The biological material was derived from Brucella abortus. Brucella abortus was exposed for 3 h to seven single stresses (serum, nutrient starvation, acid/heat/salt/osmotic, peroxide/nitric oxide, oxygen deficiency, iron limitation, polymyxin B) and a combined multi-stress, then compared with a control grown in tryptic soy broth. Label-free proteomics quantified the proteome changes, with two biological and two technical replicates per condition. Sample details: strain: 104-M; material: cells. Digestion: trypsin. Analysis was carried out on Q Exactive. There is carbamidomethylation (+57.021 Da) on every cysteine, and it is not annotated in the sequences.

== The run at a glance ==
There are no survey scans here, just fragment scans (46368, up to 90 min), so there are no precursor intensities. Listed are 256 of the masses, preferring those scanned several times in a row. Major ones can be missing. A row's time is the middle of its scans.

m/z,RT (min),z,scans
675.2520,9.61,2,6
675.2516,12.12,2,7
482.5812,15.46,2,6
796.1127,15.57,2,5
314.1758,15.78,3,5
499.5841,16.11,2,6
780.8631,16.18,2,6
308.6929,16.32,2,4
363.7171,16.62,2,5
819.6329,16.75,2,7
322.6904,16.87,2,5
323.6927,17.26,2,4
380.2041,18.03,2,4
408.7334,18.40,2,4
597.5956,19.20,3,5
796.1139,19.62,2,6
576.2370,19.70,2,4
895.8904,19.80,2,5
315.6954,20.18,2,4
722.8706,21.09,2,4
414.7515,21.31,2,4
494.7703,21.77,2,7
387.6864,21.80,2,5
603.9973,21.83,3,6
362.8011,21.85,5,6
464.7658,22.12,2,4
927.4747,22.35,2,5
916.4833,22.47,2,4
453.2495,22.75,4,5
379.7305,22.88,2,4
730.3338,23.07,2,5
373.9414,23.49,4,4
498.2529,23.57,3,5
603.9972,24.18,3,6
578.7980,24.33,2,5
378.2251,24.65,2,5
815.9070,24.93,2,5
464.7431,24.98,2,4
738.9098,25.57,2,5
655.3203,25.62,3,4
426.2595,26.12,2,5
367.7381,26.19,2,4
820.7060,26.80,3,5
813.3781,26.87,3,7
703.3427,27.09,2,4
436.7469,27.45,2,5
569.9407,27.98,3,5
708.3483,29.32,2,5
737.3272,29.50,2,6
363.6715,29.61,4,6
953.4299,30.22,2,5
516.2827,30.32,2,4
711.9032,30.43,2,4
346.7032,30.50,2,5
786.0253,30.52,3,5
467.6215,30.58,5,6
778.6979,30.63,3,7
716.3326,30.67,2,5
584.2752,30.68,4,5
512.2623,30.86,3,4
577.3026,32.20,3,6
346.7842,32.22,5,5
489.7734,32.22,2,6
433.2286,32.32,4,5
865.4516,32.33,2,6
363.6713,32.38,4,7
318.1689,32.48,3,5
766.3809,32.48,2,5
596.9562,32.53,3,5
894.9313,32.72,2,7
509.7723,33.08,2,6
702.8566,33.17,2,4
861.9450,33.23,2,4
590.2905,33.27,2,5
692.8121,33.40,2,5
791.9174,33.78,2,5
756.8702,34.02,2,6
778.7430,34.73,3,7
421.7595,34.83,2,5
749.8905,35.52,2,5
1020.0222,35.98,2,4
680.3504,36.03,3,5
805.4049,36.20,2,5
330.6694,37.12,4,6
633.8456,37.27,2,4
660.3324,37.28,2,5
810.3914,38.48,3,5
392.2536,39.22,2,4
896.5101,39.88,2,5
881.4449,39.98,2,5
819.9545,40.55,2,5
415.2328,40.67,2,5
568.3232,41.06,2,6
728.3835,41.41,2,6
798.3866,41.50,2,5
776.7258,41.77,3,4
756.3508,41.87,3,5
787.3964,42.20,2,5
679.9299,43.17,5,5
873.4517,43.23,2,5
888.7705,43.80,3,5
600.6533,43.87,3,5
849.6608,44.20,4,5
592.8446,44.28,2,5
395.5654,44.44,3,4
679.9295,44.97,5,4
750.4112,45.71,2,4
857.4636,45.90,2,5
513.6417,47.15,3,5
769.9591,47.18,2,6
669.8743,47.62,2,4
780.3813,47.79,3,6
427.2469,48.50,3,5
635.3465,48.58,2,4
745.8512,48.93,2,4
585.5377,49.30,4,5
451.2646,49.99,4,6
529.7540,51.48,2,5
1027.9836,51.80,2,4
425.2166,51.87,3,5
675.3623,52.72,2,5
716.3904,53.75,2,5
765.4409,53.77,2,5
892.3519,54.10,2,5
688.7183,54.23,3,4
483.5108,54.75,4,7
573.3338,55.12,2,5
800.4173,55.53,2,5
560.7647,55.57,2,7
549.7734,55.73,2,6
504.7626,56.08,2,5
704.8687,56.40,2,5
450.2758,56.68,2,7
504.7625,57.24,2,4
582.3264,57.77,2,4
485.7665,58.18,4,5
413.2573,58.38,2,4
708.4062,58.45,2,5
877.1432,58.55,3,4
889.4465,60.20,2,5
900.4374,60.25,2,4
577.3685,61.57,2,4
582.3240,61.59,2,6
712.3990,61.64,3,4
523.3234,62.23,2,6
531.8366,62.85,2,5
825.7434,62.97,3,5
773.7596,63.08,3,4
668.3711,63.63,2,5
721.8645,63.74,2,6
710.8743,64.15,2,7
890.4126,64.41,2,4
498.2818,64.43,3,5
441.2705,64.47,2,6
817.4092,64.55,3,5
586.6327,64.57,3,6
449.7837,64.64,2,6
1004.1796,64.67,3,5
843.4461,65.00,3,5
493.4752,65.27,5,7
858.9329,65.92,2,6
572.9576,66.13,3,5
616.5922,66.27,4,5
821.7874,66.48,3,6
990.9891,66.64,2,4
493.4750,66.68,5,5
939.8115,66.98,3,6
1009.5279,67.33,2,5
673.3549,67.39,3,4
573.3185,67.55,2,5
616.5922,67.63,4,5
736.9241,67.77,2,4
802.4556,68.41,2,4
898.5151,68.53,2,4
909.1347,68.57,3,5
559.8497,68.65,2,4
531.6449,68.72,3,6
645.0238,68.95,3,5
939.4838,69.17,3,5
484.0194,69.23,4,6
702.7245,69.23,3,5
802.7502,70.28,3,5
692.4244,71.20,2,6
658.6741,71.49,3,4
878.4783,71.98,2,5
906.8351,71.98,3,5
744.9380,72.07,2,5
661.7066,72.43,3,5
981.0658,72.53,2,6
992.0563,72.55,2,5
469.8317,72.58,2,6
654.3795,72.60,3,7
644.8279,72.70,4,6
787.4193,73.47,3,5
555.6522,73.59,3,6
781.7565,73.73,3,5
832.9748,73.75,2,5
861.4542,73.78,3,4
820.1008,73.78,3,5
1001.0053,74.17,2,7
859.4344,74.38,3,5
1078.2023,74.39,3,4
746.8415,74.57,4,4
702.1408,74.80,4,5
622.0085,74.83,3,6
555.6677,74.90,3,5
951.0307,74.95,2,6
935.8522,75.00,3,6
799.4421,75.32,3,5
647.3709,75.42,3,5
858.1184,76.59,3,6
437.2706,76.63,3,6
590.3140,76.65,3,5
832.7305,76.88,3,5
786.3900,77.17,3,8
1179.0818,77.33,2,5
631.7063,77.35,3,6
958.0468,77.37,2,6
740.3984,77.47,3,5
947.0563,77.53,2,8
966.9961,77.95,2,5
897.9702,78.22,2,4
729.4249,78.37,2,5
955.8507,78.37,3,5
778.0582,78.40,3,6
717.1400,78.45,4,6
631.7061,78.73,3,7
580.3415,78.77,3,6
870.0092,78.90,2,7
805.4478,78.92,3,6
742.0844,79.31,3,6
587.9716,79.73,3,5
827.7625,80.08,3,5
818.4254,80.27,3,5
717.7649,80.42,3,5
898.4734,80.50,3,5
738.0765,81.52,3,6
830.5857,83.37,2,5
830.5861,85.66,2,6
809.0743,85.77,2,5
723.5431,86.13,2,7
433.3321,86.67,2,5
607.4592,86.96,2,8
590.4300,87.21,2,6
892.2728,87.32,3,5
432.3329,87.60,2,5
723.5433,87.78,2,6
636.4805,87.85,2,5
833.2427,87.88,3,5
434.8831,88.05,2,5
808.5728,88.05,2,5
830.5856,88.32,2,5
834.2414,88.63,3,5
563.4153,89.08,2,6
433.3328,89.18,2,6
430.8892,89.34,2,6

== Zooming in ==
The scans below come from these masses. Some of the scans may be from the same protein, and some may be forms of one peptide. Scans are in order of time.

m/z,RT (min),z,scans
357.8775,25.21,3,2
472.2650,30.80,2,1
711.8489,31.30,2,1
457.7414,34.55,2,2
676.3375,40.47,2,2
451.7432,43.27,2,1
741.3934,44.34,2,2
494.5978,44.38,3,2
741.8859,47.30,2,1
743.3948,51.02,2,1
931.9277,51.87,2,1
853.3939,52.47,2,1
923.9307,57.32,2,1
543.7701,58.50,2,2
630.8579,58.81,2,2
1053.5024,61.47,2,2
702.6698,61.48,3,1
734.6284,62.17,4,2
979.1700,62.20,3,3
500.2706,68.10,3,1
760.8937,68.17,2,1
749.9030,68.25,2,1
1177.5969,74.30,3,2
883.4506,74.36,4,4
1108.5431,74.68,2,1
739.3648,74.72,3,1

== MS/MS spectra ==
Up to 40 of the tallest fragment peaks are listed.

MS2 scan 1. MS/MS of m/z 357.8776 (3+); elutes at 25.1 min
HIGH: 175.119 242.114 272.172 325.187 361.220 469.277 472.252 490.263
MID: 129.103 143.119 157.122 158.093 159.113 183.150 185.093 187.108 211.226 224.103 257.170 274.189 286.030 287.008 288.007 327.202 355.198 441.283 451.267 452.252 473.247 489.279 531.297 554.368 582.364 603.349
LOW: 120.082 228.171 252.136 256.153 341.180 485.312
Peptide: KVPSGLESVR, probability 0.99
Fragment matches: 158.093: y1-NH3+, 159.113: SV-CO internal, 175.119: y1+, 185.093: PS internal, 187.108: SV internal, 224.103: PSG-H2O internal, 228.171: b2+, 242.114: PSG internal, 274.189: y2+, 341.180: VPSG internal, 355.198: PSGL internal, 361.220: y3+, 441.283: a5+, 451.267: b5-H2O+, 452.252: b5-NH3+, 469.277: b5+, 472.252: y4-H2O+, 490.263: y4+, 554.368: a6+, 582.364: b6+, 603.349: y5+

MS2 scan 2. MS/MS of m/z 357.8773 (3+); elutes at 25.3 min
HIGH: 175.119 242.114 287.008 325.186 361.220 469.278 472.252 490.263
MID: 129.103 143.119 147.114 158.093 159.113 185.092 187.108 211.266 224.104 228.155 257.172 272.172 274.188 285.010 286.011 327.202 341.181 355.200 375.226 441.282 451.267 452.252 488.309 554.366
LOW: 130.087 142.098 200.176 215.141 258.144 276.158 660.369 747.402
Same precursor as scan 1 and at about the same time. Shared peaks include scan 1's b5+, y1+, y2+, y3+ and y4+.
Peptide: KVPSGLESVR, probability 0.99
Fragment matches: 158.093: y1-NH3+, 159.113: SV-CO internal, 175.119: y1+, 185.092: PS internal, 187.108: SV internal, 200.176: a2+, 224.104: PSG-H2O internal, 242.114: PSG internal, 258.144: SGL internal, 274.188: y2+, 341.181: VPSG internal, 355.200: PSGL internal, 361.220: y3+, 441.282: a5+, 451.267: b5-H2O+, 452.252: b5-NH3+, 469.278: b5+, 472.252: y4-H2O+, 490.263: y4+, 660.369: y6+, 747.402: y7+

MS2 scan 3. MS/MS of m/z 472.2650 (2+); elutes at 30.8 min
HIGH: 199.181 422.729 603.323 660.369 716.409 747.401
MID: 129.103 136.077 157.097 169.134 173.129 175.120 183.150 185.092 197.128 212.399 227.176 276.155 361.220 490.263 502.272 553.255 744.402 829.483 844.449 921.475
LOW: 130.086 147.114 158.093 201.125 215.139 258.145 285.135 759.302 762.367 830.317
Against scan 2, this peptide measures about 128.09 Da lighter. The peaks in common include that scan's y1+, y3+, y4+, y6+ and y7+.
Peptide: VPSGLESVR, probability 0.99
Fragment matches: 157.097: PS-CO internal, 158.093: y1-NH3+, 169.134: a2+, 175.120: y1+, 185.092: PS internal, 197.128: b2+, 258.145: SGL internal, 361.220: y3+, 422.729: y8++, 490.263: y4+, 660.369: y6+, 747.401: y7+, 844.449: y8+

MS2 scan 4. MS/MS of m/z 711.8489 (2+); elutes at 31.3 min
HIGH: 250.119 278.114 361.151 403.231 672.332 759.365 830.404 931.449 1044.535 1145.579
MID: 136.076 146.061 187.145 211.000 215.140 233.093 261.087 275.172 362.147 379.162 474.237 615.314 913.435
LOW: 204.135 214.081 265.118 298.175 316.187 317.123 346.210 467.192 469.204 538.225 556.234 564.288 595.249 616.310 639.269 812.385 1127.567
Peptide: NYTITASGPDGAAGK, probability 0.99
Fragment matches: 136.076: imm. Y, 187.145: TI-CO internal, 204.135: y2+, 215.140: TI internal, 250.119: a2+, 261.087: b2-NH3+, 265.118: YT internal, 275.172: y3+, 278.114: b2+, 298.175: TIT-H2O internal, 316.187: TIT internal, 346.210: y4+, 361.151: b3-H2O+, 379.162: b3+, 403.231: y5+, 469.204: PDGAAG internal, 474.237: b4-H2O+, 564.288: y13-H2O++, 615.314: y7+, 672.332: y8+, 759.365: y9+, 812.385: y10-H2O+, 830.404: y10+, 913.435: y11-H2O+, 931.449: y11+, 1044.535: y12+, 1127.567: y13-H2O+, 1145.579: y13+

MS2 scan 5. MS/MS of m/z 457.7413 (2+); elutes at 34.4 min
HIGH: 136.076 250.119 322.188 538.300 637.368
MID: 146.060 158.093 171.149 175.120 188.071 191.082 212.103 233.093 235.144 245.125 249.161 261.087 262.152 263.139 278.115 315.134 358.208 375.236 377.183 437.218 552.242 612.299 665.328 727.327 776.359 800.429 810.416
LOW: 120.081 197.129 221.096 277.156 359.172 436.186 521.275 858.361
Peptide: NYVYLSR, probability 0.99
Fragment matches: 136.076: imm. Y, 158.093: y1-NH3+, 175.120: y1+, 235.144: YV-CO internal, 245.125: y2-NH3+, 249.161: YL-CO internal, 250.119: a2+, 261.087: b2-NH3+, 262.152: y2+, 263.139: YV internal, 277.156: YL internal, 278.115: b2+, 358.208: y3-NH3+, 359.172: b3-H2O+, 375.236: y3+, 377.183: b3+, 521.275: y4-NH3+, 538.300: y4+, 637.368: y5+, 800.429: y6+

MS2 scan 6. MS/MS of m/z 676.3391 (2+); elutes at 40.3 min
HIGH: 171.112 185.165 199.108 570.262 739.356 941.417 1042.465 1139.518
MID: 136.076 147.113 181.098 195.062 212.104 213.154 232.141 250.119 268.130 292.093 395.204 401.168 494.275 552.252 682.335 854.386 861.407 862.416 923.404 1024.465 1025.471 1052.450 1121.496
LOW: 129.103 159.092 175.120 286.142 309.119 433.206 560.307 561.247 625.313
Peptide: VLPTSDGGMVYGR, probability 0.99
Fragment matches: 136.076: imm. Y, 171.112: PT-CO internal, 175.120: y1+, 181.098: PT-H2O internal, 185.165: a2+, 199.108: PT internal, 232.141: y2+, 268.130: PTS-H2O internal, 286.142: PTS internal, 395.204: y3+, 401.168: PTSD internal, 494.275: y4+, 570.262: y11++, 625.313: y5+, 682.335: y6+, 739.356: y7+, 854.386: y8+, 923.404: y9-H2O+, 941.417: y9+, 1042.465: y10+, 1139.518: y11+

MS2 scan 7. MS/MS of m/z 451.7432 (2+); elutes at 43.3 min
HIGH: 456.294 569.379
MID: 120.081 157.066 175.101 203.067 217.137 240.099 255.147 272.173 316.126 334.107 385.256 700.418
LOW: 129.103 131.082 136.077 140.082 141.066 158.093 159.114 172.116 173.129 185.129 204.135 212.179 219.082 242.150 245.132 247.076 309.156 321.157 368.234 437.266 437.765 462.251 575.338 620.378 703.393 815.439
Peptide: SDMIAIPR, probability 0.99
Fragment matches: 158.093: y1-NH3+, 185.129: IA internal, 203.067: b2+, 217.137: MI-CO internal, 219.082: DM-CO internal, 245.132: MI internal, 247.076: DM internal, 255.147: y2-NH3+, 272.173: y2+, 334.107: b3+, 368.234: y3-NH3+, 385.256: y3+, 456.294: y4+, 569.379: y5+, 700.418: y6+, 815.439: y7+

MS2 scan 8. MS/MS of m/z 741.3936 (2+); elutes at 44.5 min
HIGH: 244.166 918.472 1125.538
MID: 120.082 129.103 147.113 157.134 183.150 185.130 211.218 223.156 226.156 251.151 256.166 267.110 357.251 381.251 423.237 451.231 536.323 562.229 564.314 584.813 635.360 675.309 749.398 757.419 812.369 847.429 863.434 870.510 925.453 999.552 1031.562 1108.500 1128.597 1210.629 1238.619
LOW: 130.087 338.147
Peptide: LAEHIANNFDIPK, probability 0.99
Fragment matches: 120.082: imm. F, 129.103: y1-H2O+, 130.087: y1-NH3+, 147.113: y1+, 157.134: a2+, 185.130: b2+, 223.156: HI-CO internal, 226.156: y2-H2O+, 244.166: y2+, 251.151: HI internal, 267.110: EH internal, 338.147: AEH internal, 357.251: y3+, 423.237: a4+, 451.231: b4+, 536.323: a5+, 564.314: b5+, 584.813: y10++, 635.360: b6+, 749.398: b7+, 847.429: y7+, 863.434: b8+, 918.472: y8+, 1031.562: y9+, 1108.500: b10-NH3+, 1125.538: b10+, 1210.629: a11+, 1238.619: b11+

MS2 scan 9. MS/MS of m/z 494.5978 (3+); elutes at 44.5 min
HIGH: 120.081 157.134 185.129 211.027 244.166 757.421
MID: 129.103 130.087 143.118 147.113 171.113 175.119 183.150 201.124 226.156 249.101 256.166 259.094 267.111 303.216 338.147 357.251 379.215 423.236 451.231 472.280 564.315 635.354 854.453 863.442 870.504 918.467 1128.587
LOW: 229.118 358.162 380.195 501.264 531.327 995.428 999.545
Same neutral mass as scan 8, at another charge and at about the same time. Recurring here: scan 8's b4+, b5+, b6+, b8+, y1+, y2+, y3+ and y8+.
Peptide: LAEHIANNFDIPK, probability 0.99
Fragment matches: 120.081: imm. F, 129.103: y1-H2O+, 130.087: y1-NH3+, 147.113: y1+, 157.134: a2+, 185.129: b2+, 201.124: DI-CO internal, 226.156: y2-H2O+, 229.118: DI internal, 244.166: y2+, 249.101: EH-H2O internal, 267.111: EH internal, 338.147: AEH internal, 357.251: y3+, 380.195: EHI internal, 423.236: a4+, 451.231: b4+, 472.280: y4+, 564.315: b5+, 635.354: b6+, 863.442: b8+, 918.467: y8+

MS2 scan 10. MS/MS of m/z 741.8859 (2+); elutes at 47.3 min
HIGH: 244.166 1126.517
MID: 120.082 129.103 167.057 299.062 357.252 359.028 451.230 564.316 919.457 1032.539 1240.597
Peptide: LAEHIANN(+0.98)FDIPK, probability 0.45; alternatively LAEHIAN(+0.98)NFDIPK, probability 0.40
The site of the modification is ambiguous.
Fragment matches, assuming the first: 120.082: imm. F, 129.103: y1-H2O+, 244.166: y2+, 357.252: y3+, 451.230: b4+, 564.316: b5+, 919.457: y8+, 1032.539: y9+, 1126.517: b10+

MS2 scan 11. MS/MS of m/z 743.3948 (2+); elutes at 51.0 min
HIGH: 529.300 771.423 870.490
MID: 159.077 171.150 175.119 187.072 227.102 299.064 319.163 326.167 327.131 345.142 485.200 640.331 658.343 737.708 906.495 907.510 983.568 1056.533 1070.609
Peptide: DATGASIVIEPIDGK, probability 0.99
Fragment matches: 159.077: a2+, 187.072: b2+, 227.102: EP internal, 319.163: y3+, 327.131: b4-H2O+, 345.142: b4+, 485.200: b6-H2O+, 529.300: y5+, 640.331: y6-H2O+, 658.343: y6+, 771.423: y7+, 870.490: y8+, 983.568: y9+, 1070.609: y10+

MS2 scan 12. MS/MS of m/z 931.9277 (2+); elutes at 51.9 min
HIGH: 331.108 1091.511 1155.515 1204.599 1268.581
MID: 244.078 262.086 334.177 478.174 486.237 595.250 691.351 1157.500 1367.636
Peptide: CTSFVLPTSDGGM(+15.99)VYGR, probability 0.90
Fragment matches: 244.078: b2-H2O+, 262.086: b2+, 331.108: b3-H2O+, 478.174: b4-H2O+, 595.250: b5+, 691.351: y7-CH4SO+, 1155.515: y11+, 1268.581: y12+, 1367.636: y13+

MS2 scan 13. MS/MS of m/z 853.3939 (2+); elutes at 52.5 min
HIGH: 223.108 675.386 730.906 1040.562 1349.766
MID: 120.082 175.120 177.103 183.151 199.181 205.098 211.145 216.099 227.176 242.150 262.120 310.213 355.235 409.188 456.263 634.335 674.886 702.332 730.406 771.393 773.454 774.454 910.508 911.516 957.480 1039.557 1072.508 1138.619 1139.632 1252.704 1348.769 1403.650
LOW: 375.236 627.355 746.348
Peptide: TNSPSFDWHMTNLR, probability 0.90
Fragment matches: 120.082: imm. F, 175.120: y1+, 216.099: b2+, 634.335: y5+, 702.332: y11++, 771.393: y6+, 957.480: y7+, 1072.508: y8+, 1403.650: y11+

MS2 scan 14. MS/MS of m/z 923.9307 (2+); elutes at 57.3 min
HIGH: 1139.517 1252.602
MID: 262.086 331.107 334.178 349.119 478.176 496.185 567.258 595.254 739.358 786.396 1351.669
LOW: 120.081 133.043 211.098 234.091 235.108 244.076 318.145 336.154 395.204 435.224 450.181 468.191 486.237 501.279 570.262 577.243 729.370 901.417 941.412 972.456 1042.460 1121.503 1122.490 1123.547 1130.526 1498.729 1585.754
Against scan 12, this peptide measures about 15.99 Da lighter. Recurring here: scan 12's b2+ and b5+. Shifted by that mass: that scan's y11+ to 1139.517, y12+ to 1252.602, y13+ to 1351.669.
Peptide: CTSFVLPTSDGGMVYGR, probability 0.99
Fragment matches: 120.081: imm. F, 133.043: a1+, 234.091: a2+, 235.108: SF internal, 244.076: b2-H2O+, 262.086: b2+, 318.145: TSF-H2O internal, 331.107: b3-H2O+, 334.178: SFV internal, 336.154: TSF internal, 349.119: b3+, 395.204: y3+, 435.224: TSFV internal, 468.191: a4+, 478.176: b4-H2O+, 496.185: b4+, 567.258: a5+, 570.262: y11++, 577.243: b5-H2O+, 595.254: b5+, 739.358: y7+, 941.412: y9+, 1042.460: y10+, 1121.503: y11-H2O+, 1122.490: y11-NH3+, 1139.517: y11+, 1252.602: y12+, 1351.669: y13+, 1498.729: y14+, 1585.754: y15+

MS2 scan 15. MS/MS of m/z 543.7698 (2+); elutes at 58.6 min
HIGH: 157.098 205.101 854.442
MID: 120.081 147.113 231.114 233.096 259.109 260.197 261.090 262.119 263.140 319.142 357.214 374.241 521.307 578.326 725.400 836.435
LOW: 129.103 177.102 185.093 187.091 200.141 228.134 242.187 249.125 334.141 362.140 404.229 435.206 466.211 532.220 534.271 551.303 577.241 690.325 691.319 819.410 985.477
Peptide: TMEFGFNLK, probability 0.99
Fragment matches: 120.081: imm. F, 129.103: y1-H2O+, 147.113: y1+, 200.141: NL-CO internal, 205.101: a2+, 228.134: NL internal, 233.096: b2+, 242.187: y2-H2O+, 260.197: y2+, 261.090: ME internal, 262.119: FN internal, 319.142: GFN internal, 334.141: a3+, 357.214: y3-NH3+, 362.140: b3+, 374.241: y3+, 466.211: FGFN internal, 521.307: y4+, 578.326: y5+, 725.400: y6+, 836.435: y7-H2O+, 854.442: y7+, 985.477: y8+

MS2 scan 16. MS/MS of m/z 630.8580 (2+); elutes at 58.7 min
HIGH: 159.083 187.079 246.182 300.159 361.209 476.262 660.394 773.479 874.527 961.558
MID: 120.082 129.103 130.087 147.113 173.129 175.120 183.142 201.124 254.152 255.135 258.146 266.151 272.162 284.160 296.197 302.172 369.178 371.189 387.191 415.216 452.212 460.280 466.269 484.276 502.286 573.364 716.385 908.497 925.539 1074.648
Peptide: DALSTISIVDVK, probability 0.99
Fragment matches: 129.103: y1-H2O+, 130.087: y1-NH3+, 147.113: y1+, 173.129: LS-CO internal, 201.124: LS internal, 246.182: y2+, 272.162: a3+, 284.160: LST-H2O internal, 300.159: b3+, 302.172: LST internal, 361.209: y3+, 369.178: b4-H2O+, 387.191: b4+, 460.280: y4+, 573.364: y5+, 660.394: y6+, 773.479: y7+, 874.527: y8+, 961.558: y9+, 1074.648: y10+

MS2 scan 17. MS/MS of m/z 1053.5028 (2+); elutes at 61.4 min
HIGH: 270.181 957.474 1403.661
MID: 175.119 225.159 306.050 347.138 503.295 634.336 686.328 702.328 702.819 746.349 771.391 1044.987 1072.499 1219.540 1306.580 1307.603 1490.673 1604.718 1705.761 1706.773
Compared with scan 13, the neutral mass is about 400.22 Da heavier. The peaks in common include that scan's y1+, y5+, y6+, y7+, y8+, y11+ and y11++.
Peptide: LGVMTNSPSFDWHMTNLR, probability 0.99
Fragment matches: 175.119: y1+, 270.181: b3+, 347.138: MTN internal, 503.295: y4+, 634.336: y5+, 686.328: b7-NH3+, 702.328: y11++, 771.391: y6+, 957.474: y7+, 1044.987: precursor-NH3++, 1072.499: y8+, 1306.580: y10+, 1403.661: y11+, 1490.673: y12+, 1604.718: y13+, 1705.761: y14+, 1706.773: y14+ 13C

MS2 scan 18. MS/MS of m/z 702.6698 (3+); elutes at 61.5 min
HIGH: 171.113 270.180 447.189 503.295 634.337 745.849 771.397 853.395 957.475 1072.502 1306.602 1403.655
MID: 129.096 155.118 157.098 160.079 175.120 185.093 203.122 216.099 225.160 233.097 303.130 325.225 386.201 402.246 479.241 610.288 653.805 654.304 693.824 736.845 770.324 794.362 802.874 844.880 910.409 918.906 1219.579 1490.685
The same neutral mass as scan 17, in a different charge state and at about the same time. Recurring here: scan 17's y4+, y5+, y6+, y7+, y8+, y10+, y11+ and y12+.
Peptide: LGVMTNSPSFDWHMTNLR, probability 0.99
Fragment matches: 157.098: GV internal, 171.113: b2+, 175.120: y1+, 185.093: SP internal, 216.099: TN internal, 233.097: MT internal, 270.180: b3+, 303.130: TNS internal, 386.201: y6++, 402.246: y3+, 447.189: PSFD internal, 479.241: y7++, 503.295: y4+, 610.288: y9++, 634.337: y5+, 653.805: y10++, 654.304: y10++ 13C, 693.824: y11-NH3++, 745.849: y12++, 770.324: PSFDWH internal, 771.397: y6+, 794.362: y13-NH3++, 802.874: y13++, 844.880: y14-NH3++, 853.395: y14++, 910.409: y15-NH3++, 918.906: y15++, 957.475: y7+, 1072.502: y8+, 1219.579: y9+, 1306.602: y10+, 1403.655: y11+, 1490.685: y12+

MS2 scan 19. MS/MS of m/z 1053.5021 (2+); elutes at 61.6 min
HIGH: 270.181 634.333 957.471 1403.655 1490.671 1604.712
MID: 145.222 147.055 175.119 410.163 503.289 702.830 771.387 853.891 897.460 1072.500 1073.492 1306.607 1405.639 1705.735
The same precursor as scan 17 and at about the same time. Shared peaks include that scan's y5+, y6+, y7+, y8+, y10+, y11+, y12+ and y13+.
Peptide: LGVMTNSPSFDWHMTNLR, probability 0.99
Fragment matches: 175.119: y1+, 270.181: b3+, 503.289: y4+, 634.333: y5+, 771.387: y6+, 957.471: y7+, 1072.500: y8+, 1306.607: y10+, 1403.655: y11+, 1490.671: y12+, 1604.712: y13+

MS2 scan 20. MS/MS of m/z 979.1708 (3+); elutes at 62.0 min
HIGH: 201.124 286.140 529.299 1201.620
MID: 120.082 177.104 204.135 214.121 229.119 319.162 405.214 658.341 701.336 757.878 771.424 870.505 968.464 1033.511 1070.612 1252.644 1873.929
Against scan 11, the neutral mass is about 1449.72 Da heavier. The peaks in common include that scan's y3+, y5+, y6+, y7+ and y10+.
Peptide: DLGFTPPAHYTLHDATGASIVIEPIDGK, probability 0.90
Fragment matches: 120.082: imm. F, 201.124: a2+, 204.135: y2+, 229.119: b2+, 286.140: b3+, 319.162: y3+, 529.299: y5+, 658.341: y6+, 771.424: y7+, 1033.511: b20++, 1070.612: y10+, 1201.620: y23++

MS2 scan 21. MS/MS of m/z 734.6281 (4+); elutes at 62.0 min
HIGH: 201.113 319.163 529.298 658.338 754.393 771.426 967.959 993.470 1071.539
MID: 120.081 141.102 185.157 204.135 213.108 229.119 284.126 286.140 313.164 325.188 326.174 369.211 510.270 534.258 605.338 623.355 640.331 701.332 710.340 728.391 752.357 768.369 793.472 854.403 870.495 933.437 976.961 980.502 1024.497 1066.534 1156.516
The same neutral mass as scan 20, in a different charge state and at about the same time. The peaks in common include scan 20's b2+, b3+, y2+, y3+, y5+, y6+ and y7+.
Peptide: DLGFTPPAHYTLHDATGASIVIEPIDGK, probability 0.90
Fragment matches: 120.081: imm. F, 204.135: y2+, 229.119: b2+, 286.140: b3+, 319.163: y3+, 326.174: PID internal, 529.298: y5+, 534.258: b5+, 640.331: y6-H2O+, 658.338: y6+, 754.393: y7-NH3+, 771.426: y7+, 870.495: y8+, 933.437: b18++, 967.959: b19-H2O++, 976.961: b19++, 1024.497: b20-H2O++

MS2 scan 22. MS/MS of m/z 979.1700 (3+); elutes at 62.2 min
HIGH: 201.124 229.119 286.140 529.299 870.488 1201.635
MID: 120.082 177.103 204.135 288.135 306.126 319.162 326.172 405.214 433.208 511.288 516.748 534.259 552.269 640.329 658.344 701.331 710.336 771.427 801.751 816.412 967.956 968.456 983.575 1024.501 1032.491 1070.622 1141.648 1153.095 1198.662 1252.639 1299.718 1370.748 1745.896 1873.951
The same precursor as scan 20 and at about the same time. Shared peaks include scan 20's b3+, y2+, y3+, y5+, y6+, y7+, y10+ and y23++.
Peptide: DLGFTPPAHYTLHDATGASIVIEPIDGK, probability 0.99
Fragment matches: 120.082: imm. F, 201.124: a2+, 204.135: y2+, 229.119: b2+, 286.140: b3+, 319.162: y3+, 326.172: PID internal, 405.214: a4+, 433.208: b4+, 511.288: y5-H2O+, 529.299: y5+, 534.259: b5+, 640.329: y6-H2O+, 658.344: y6+, 771.427: y7+, 870.488: y8+, 967.956: b19-H2O++, 968.456: b19-H2O++ 13C, 983.575: y9+, 1024.501: b20-H2O++, 1070.622: y10+, 1141.648: y11+, 1153.095: y22++, 1198.662: y12+, 1201.635: y23++, 1252.639: b24++, 1299.718: y13+, 1370.748: y14+

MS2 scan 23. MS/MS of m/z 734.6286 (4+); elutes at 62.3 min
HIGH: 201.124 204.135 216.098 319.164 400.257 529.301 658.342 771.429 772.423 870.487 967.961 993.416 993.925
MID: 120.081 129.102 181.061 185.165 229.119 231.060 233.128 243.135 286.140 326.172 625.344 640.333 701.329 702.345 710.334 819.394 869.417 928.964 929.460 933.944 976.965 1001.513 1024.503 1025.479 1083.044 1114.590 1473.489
Same precursor as scan 21 and at about the same time. Recurring here: scan 21's b3+, b19++, y2+, y3+, y5+, y6+, y7+ and y8+.
Peptide: DLGFTPPAHYTLHDATGASIVIEPIDGK, probability 0.90
Fragment matches: 120.081: imm. F, 129.102: y1-H2O+, 201.124: a2+, 204.135: y2+, 216.098: GAS internal, 229.119: b2+, 243.135: IE internal, 286.140: b3+, 319.164: y3+, 326.172: PID internal, 529.301: y5+, 640.333: y6-H2O+, 658.342: y6+, 771.429: y7+, 869.417: b16++, 870.487: y8+, 967.961: b19-H2O++, 976.965: b19++, 1024.503: b20-H2O++, 1083.044: b21++

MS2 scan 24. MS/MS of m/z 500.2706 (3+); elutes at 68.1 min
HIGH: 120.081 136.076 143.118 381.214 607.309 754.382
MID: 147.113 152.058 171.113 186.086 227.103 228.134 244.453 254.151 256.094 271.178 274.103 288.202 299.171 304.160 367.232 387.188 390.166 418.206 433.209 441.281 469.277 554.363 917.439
Peptide: GLAGGLLYFPEYAK, probability 0.99
Fragment matches: 120.081: imm. F, 136.076: imm. Y, 143.118: a2+, 147.113: y1+, 171.113: b2+, 186.086: AGG internal, 227.103: PE internal, 228.134: GGL internal, 271.178: a4+, 299.171: b4+, 304.160: y5++, 381.214: y3+, 390.166: PEY internal, 441.281: a6+, 469.277: b6+, 607.309: y5+, 754.382: y6+, 917.439: y7+

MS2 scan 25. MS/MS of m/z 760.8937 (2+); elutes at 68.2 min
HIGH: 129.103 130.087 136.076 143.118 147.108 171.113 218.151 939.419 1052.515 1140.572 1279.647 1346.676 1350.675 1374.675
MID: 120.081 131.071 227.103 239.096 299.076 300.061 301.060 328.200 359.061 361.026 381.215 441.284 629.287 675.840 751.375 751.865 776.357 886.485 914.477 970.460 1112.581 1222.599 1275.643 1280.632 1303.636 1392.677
Relative to scan 24, this peptide measures about 21.98 Da heavier. The peaks in common include that scan's b2+ and y3+. Shifted by that mass: that scan's y5+ to 629.287, y6+ to 776.357, y7+ to 939.419.
Peptide: GLAGGLLYFPEYAK, carrying a sodium ion in place of a proton (+21.982 Da) at an undetermined site, probability 0.90
Fragment matches: 120.081: imm. F, 129.103: y1-H2O+, 130.087: y1-NH3+, 136.076: imm. Y, 143.118: a2+, 171.113: b2+, 218.151: y2+, 381.215: y3+, 629.287: y5+, 675.840: y12++, 776.357: y6+, 939.419: y7+, 1052.515: y8+, 1112.581: a11+, 1140.572: b11+, 1222.599: y10+, 1275.643: a12+, 1279.647: y11+, 1303.636: b12+, 1346.676: a13+, 1350.675: y12+, 1374.675: b13+

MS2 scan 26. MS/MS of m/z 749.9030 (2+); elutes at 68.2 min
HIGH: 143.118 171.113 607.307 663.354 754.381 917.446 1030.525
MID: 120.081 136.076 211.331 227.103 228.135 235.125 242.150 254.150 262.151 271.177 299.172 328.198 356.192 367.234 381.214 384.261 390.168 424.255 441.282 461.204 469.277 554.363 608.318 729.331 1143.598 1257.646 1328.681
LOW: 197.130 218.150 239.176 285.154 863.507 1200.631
The same neutral mass as scan 24, at another charge and at about the same time. Shared peaks include scan 24's b2+, b4+, b6+, y3+, y5+, y6+ and y7+.
Peptide: GLAGGLLYFPEYAK, probability 0.99
Fragment matches: 120.081: imm. F, 136.076: imm. Y, 143.118: a2+, 171.113: b2+, 218.150: y2+, 227.103: PE internal, 228.135: GGL internal, 242.150: b3+, 271.177: a4+, 299.172: b4+, 328.198: a5+, 356.192: b5+, 381.214: y3+, 390.168: PEY internal, 441.282: a6+, 461.204: PEYA internal, 469.277: b6+, 607.307: y5+, 754.381: y6+, 917.446: y7+, 1030.525: y8+, 1143.598: y9+, 1200.631: y10+, 1257.646: y11+, 1328.681: y12+

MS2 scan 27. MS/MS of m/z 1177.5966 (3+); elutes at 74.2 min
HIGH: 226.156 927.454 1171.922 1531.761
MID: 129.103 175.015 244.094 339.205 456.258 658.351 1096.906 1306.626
Peptide: ENPKPLQILGETIQSFGQGAGMHGIPGDTTPPSR, probability 0.60
Fragment matches: 226.156: PK internal, 244.094: b2+, 339.205: PLQ internal, 456.258: y4+, 658.351: y6+, 927.454: y9+, 1171.922: precursor-NH3+++, 1531.761: y30++

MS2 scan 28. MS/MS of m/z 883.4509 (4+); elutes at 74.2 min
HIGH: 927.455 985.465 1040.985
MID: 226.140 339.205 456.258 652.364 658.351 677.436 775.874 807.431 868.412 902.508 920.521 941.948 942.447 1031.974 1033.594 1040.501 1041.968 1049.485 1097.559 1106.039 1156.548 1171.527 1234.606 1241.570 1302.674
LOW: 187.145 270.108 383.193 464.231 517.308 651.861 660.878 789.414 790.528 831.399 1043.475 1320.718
Peptide: ENPKPLQILGETIQSFGQGAGMHGIPGDTTPPSR, probability 0.90
Fragment matches: 270.108: PGD internal, 339.205: PLQ internal, 383.193: IPGD internal, 456.258: y4+, 464.231: y9++, 517.308: b9++, 651.861: b12-H2O++, 658.351: y6+, 677.436: PKPLQI internal, 775.874: y16++, 807.431: b7+, 831.399: y17-NH3++, 868.412: y18++, 902.508: b8-H2O+, 920.521: b8+, 927.455: y9+, 941.948: y19++, 942.447: y19++ 13C, 985.465: y20++, 1033.594: b9+, 1040.501: y21-H2O++, 1040.985: y21-NH3++, 1049.485: y21++, 1097.559: y11+, 1106.039: y22++, 1156.548: y23++, 1234.606: y12+, 1302.674: b25++, 1320.718: b12+

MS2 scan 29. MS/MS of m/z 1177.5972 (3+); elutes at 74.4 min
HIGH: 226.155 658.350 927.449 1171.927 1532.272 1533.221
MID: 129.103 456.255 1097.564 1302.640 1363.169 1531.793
The same neutral mass as scan 28, in a different charge state and at about the same time. The peaks in common include that scan's y4+, y6+, y9+ and y11+.
Peptide: ENPKPLQILGETIQSFGQGAGMHGIPGDTTPPSR, probability 0.60
Fragment matches: 226.155: PK internal, 456.255: y4+, 658.350: y6+, 927.449: y9+, 1097.564: y11+, 1171.927: precursor-NH3+++, 1302.640: b25++, 1531.793: y30++

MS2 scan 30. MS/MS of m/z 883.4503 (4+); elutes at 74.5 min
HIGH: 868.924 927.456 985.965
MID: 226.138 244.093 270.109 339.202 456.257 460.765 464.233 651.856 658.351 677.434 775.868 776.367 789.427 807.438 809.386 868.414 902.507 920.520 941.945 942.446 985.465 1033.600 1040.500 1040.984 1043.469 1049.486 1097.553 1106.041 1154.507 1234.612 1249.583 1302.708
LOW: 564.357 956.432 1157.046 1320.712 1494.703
Same precursor as scan 28 and at about the same time. Recurring here: scan 28's y11+, y12+, y16++, y18++, y19++, y20++, y21++ and y22++.
Peptide: ENPKPLQILGETIQSFGQGAGMHGIPGDTTPPSR, probability 0.90
Fragment matches: 244.093: b2+, 270.109: PGD internal, 339.202: PLQ internal, 456.257: y4+, 460.765: b8++, 464.233: y9++, 651.856: b12-H2O++, 658.351: y6+, 677.434: PKPLQI internal, 775.868: y16++, 776.367: y16++ 13C, 789.427: b7-H2O+, 807.438: b7+, 868.414: y18++, 902.507: b8-H2O+, 920.520: b8+, 927.456: y9+, 941.945: y19++, 942.446: y19++ 13C, 985.465: y20++, 985.965: y20++ 13C, 1033.600: b9+, 1040.500: y21-H2O++, 1040.984: y21-NH3++, 1049.486: y21++, 1097.553: y11+, 1106.041: y22++, 1234.612: y12+, 1249.583: y25++, 1302.708: b12-H2O+, 1320.712: b12+

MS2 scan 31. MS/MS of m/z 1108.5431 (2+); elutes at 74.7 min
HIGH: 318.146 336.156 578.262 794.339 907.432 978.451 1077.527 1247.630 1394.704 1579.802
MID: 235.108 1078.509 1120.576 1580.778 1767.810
Peptide: YATIGMNAFGIVALTDGMNEK, probability 0.99
Fragment matches: 235.108: b2+, 318.146: b3-H2O+, 336.156: b3+, 578.262: y5+, 794.339: y7+, 907.432: y8+, 978.451: y9+, 1077.527: y10+, 1247.630: y12+, 1394.704: y13+, 1579.802: y15+

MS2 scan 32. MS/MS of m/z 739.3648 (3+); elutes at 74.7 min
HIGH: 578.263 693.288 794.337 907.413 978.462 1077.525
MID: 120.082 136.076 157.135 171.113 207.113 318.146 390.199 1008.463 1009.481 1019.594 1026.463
The same neutral mass as scan 31, at another charge and at about the same time. Recurring here: scan 31's y5+, y7+, y8+, y9+ and y10+.
Peptide: YATIGMNAFGIVALTDGMNEK, probability 0.90
Fragment matches: 120.082: imm. F, 136.076: imm. Y, 171.113: IG internal, 207.113: a2+, 318.146: b3-H2O+, 390.199: y3+, 578.263: y5+, 693.288: y6+, 794.337: y7+, 907.413: y8+, 978.462: y9+, 1008.463: b10-H2O+, 1026.463: b10+, 1077.525: y10+

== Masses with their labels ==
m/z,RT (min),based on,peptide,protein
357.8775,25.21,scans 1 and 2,KVPSGLESVR,Choloylglycine hydrolase family protein (Q57C43)
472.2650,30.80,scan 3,VPSGLESVR,Choloylglycine hydrolase family protein (Q57C43)
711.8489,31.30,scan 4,NYTITASGPDGAAGK,Choloylglycine hydrolase family protein (Q57C43)
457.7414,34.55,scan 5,NYVYLSR,Choloylglycine hydrolase family protein (Q57C43)
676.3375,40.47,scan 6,VLPTSDGGMVYGR,Choloylglycine hydrolase family protein (Q57C43)
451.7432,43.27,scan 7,SDMIAIPR,Choloylglycine hydrolase family protein (Q57C43)
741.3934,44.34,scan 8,LAEHIANNFDIPK,Choloylglycine hydrolase family protein (Q57C43)
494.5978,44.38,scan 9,LAEHIANNFDIPK,Choloylglycine hydrolase family protein (Q57C43)
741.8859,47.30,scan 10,LAEHIANN(+0.98)FDIPK (site uncertain),Choloylglycine hydrolase family protein (Q57C43)
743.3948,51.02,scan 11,DATGASIVIEPIDGK,Choloylglycine hydrolase family protein (Q57C43)
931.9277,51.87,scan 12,CTSFVLPTSDGGM(+15.99)VYGR,Choloylglycine hydrolase family protein (Q57C43)
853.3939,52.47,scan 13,TNSPSFDWHMTNLR,Choloylglycine hydrolase family protein (Q57C43)
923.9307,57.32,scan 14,CTSFVLPTSDGGMVYGR,Choloylglycine hydrolase family protein (Q57C43)
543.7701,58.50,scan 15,TMEFGFNLK,Choloylglycine hydrolase family protein (Q57C43)
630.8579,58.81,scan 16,DALSTISIVDVK,Choloylglycine hydrolase family protein (Q57C43)
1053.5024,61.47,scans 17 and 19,LGVMTNSPSFDWHMTNLR,Choloylglycine hydrolase family protein (Q57C43)
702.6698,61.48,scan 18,LGVMTNSPSFDWHMTNLR,Choloylglycine hydrolase family protein (Q57C43)
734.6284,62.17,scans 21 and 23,DLGFTPPAHYTLHDATGASIVIEPIDGK,Choloylglycine hydrolase family protein (Q57C43)
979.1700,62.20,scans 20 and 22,DLGFTPPAHYTLHDATGASIVIEPIDGK,Choloylglycine hydrolase family protein (Q57C43)
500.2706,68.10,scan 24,GLAGGLLYFPEYAK,Choloylglycine hydrolase family protein (Q57C43)
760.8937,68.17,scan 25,GLAGGLLYFPEYAK with a sodium ion in place of a proton (+21.982 Da) (unlocalised),Choloylglycine hydrolase family protein (Q57C43)
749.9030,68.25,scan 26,GLAGGLLYFPEYAK,Choloylglycine hydrolase family protein (Q57C43)
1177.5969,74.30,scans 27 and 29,ENPKPLQILGETIQSFGQGAGMHGIPGDTTPPSR (uncertain),"Choloylglycine hydrolase family protein (Q57C43), if the peptide is right"
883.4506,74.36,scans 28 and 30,ENPKPLQILGETIQSFGQGAGMHGIPGDTTPPSR,Choloylglycine hydrolase family protein (Q57C43)
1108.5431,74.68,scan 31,YATIGMNAFGIVALTDGMNEK,Choloylglycine hydrolase family protein (Q57C43)
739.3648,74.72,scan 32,YATIGMNAFGIVALTDGMNEK,Choloylglycine hydrolase family protein (Q57C43)

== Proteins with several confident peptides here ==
- Scans 1, 2, 3, 4, 5, 6, 7, 8, 9, 10, 11, 12, 13, 14, 15, 16, 17, 18, 19, 20, 21, 22, 23, 24, 25, 26, 28, 30, 31 and 32: 17 peptides of Choloylglycine hydrolase family protein (BruAb1_1463, Q57C43). These scans cover residues 37-85, 91-125, 159-170, 173-200, 208-266 and 279-301 of its 367 residues. Scans 27 and 29 may belong here too.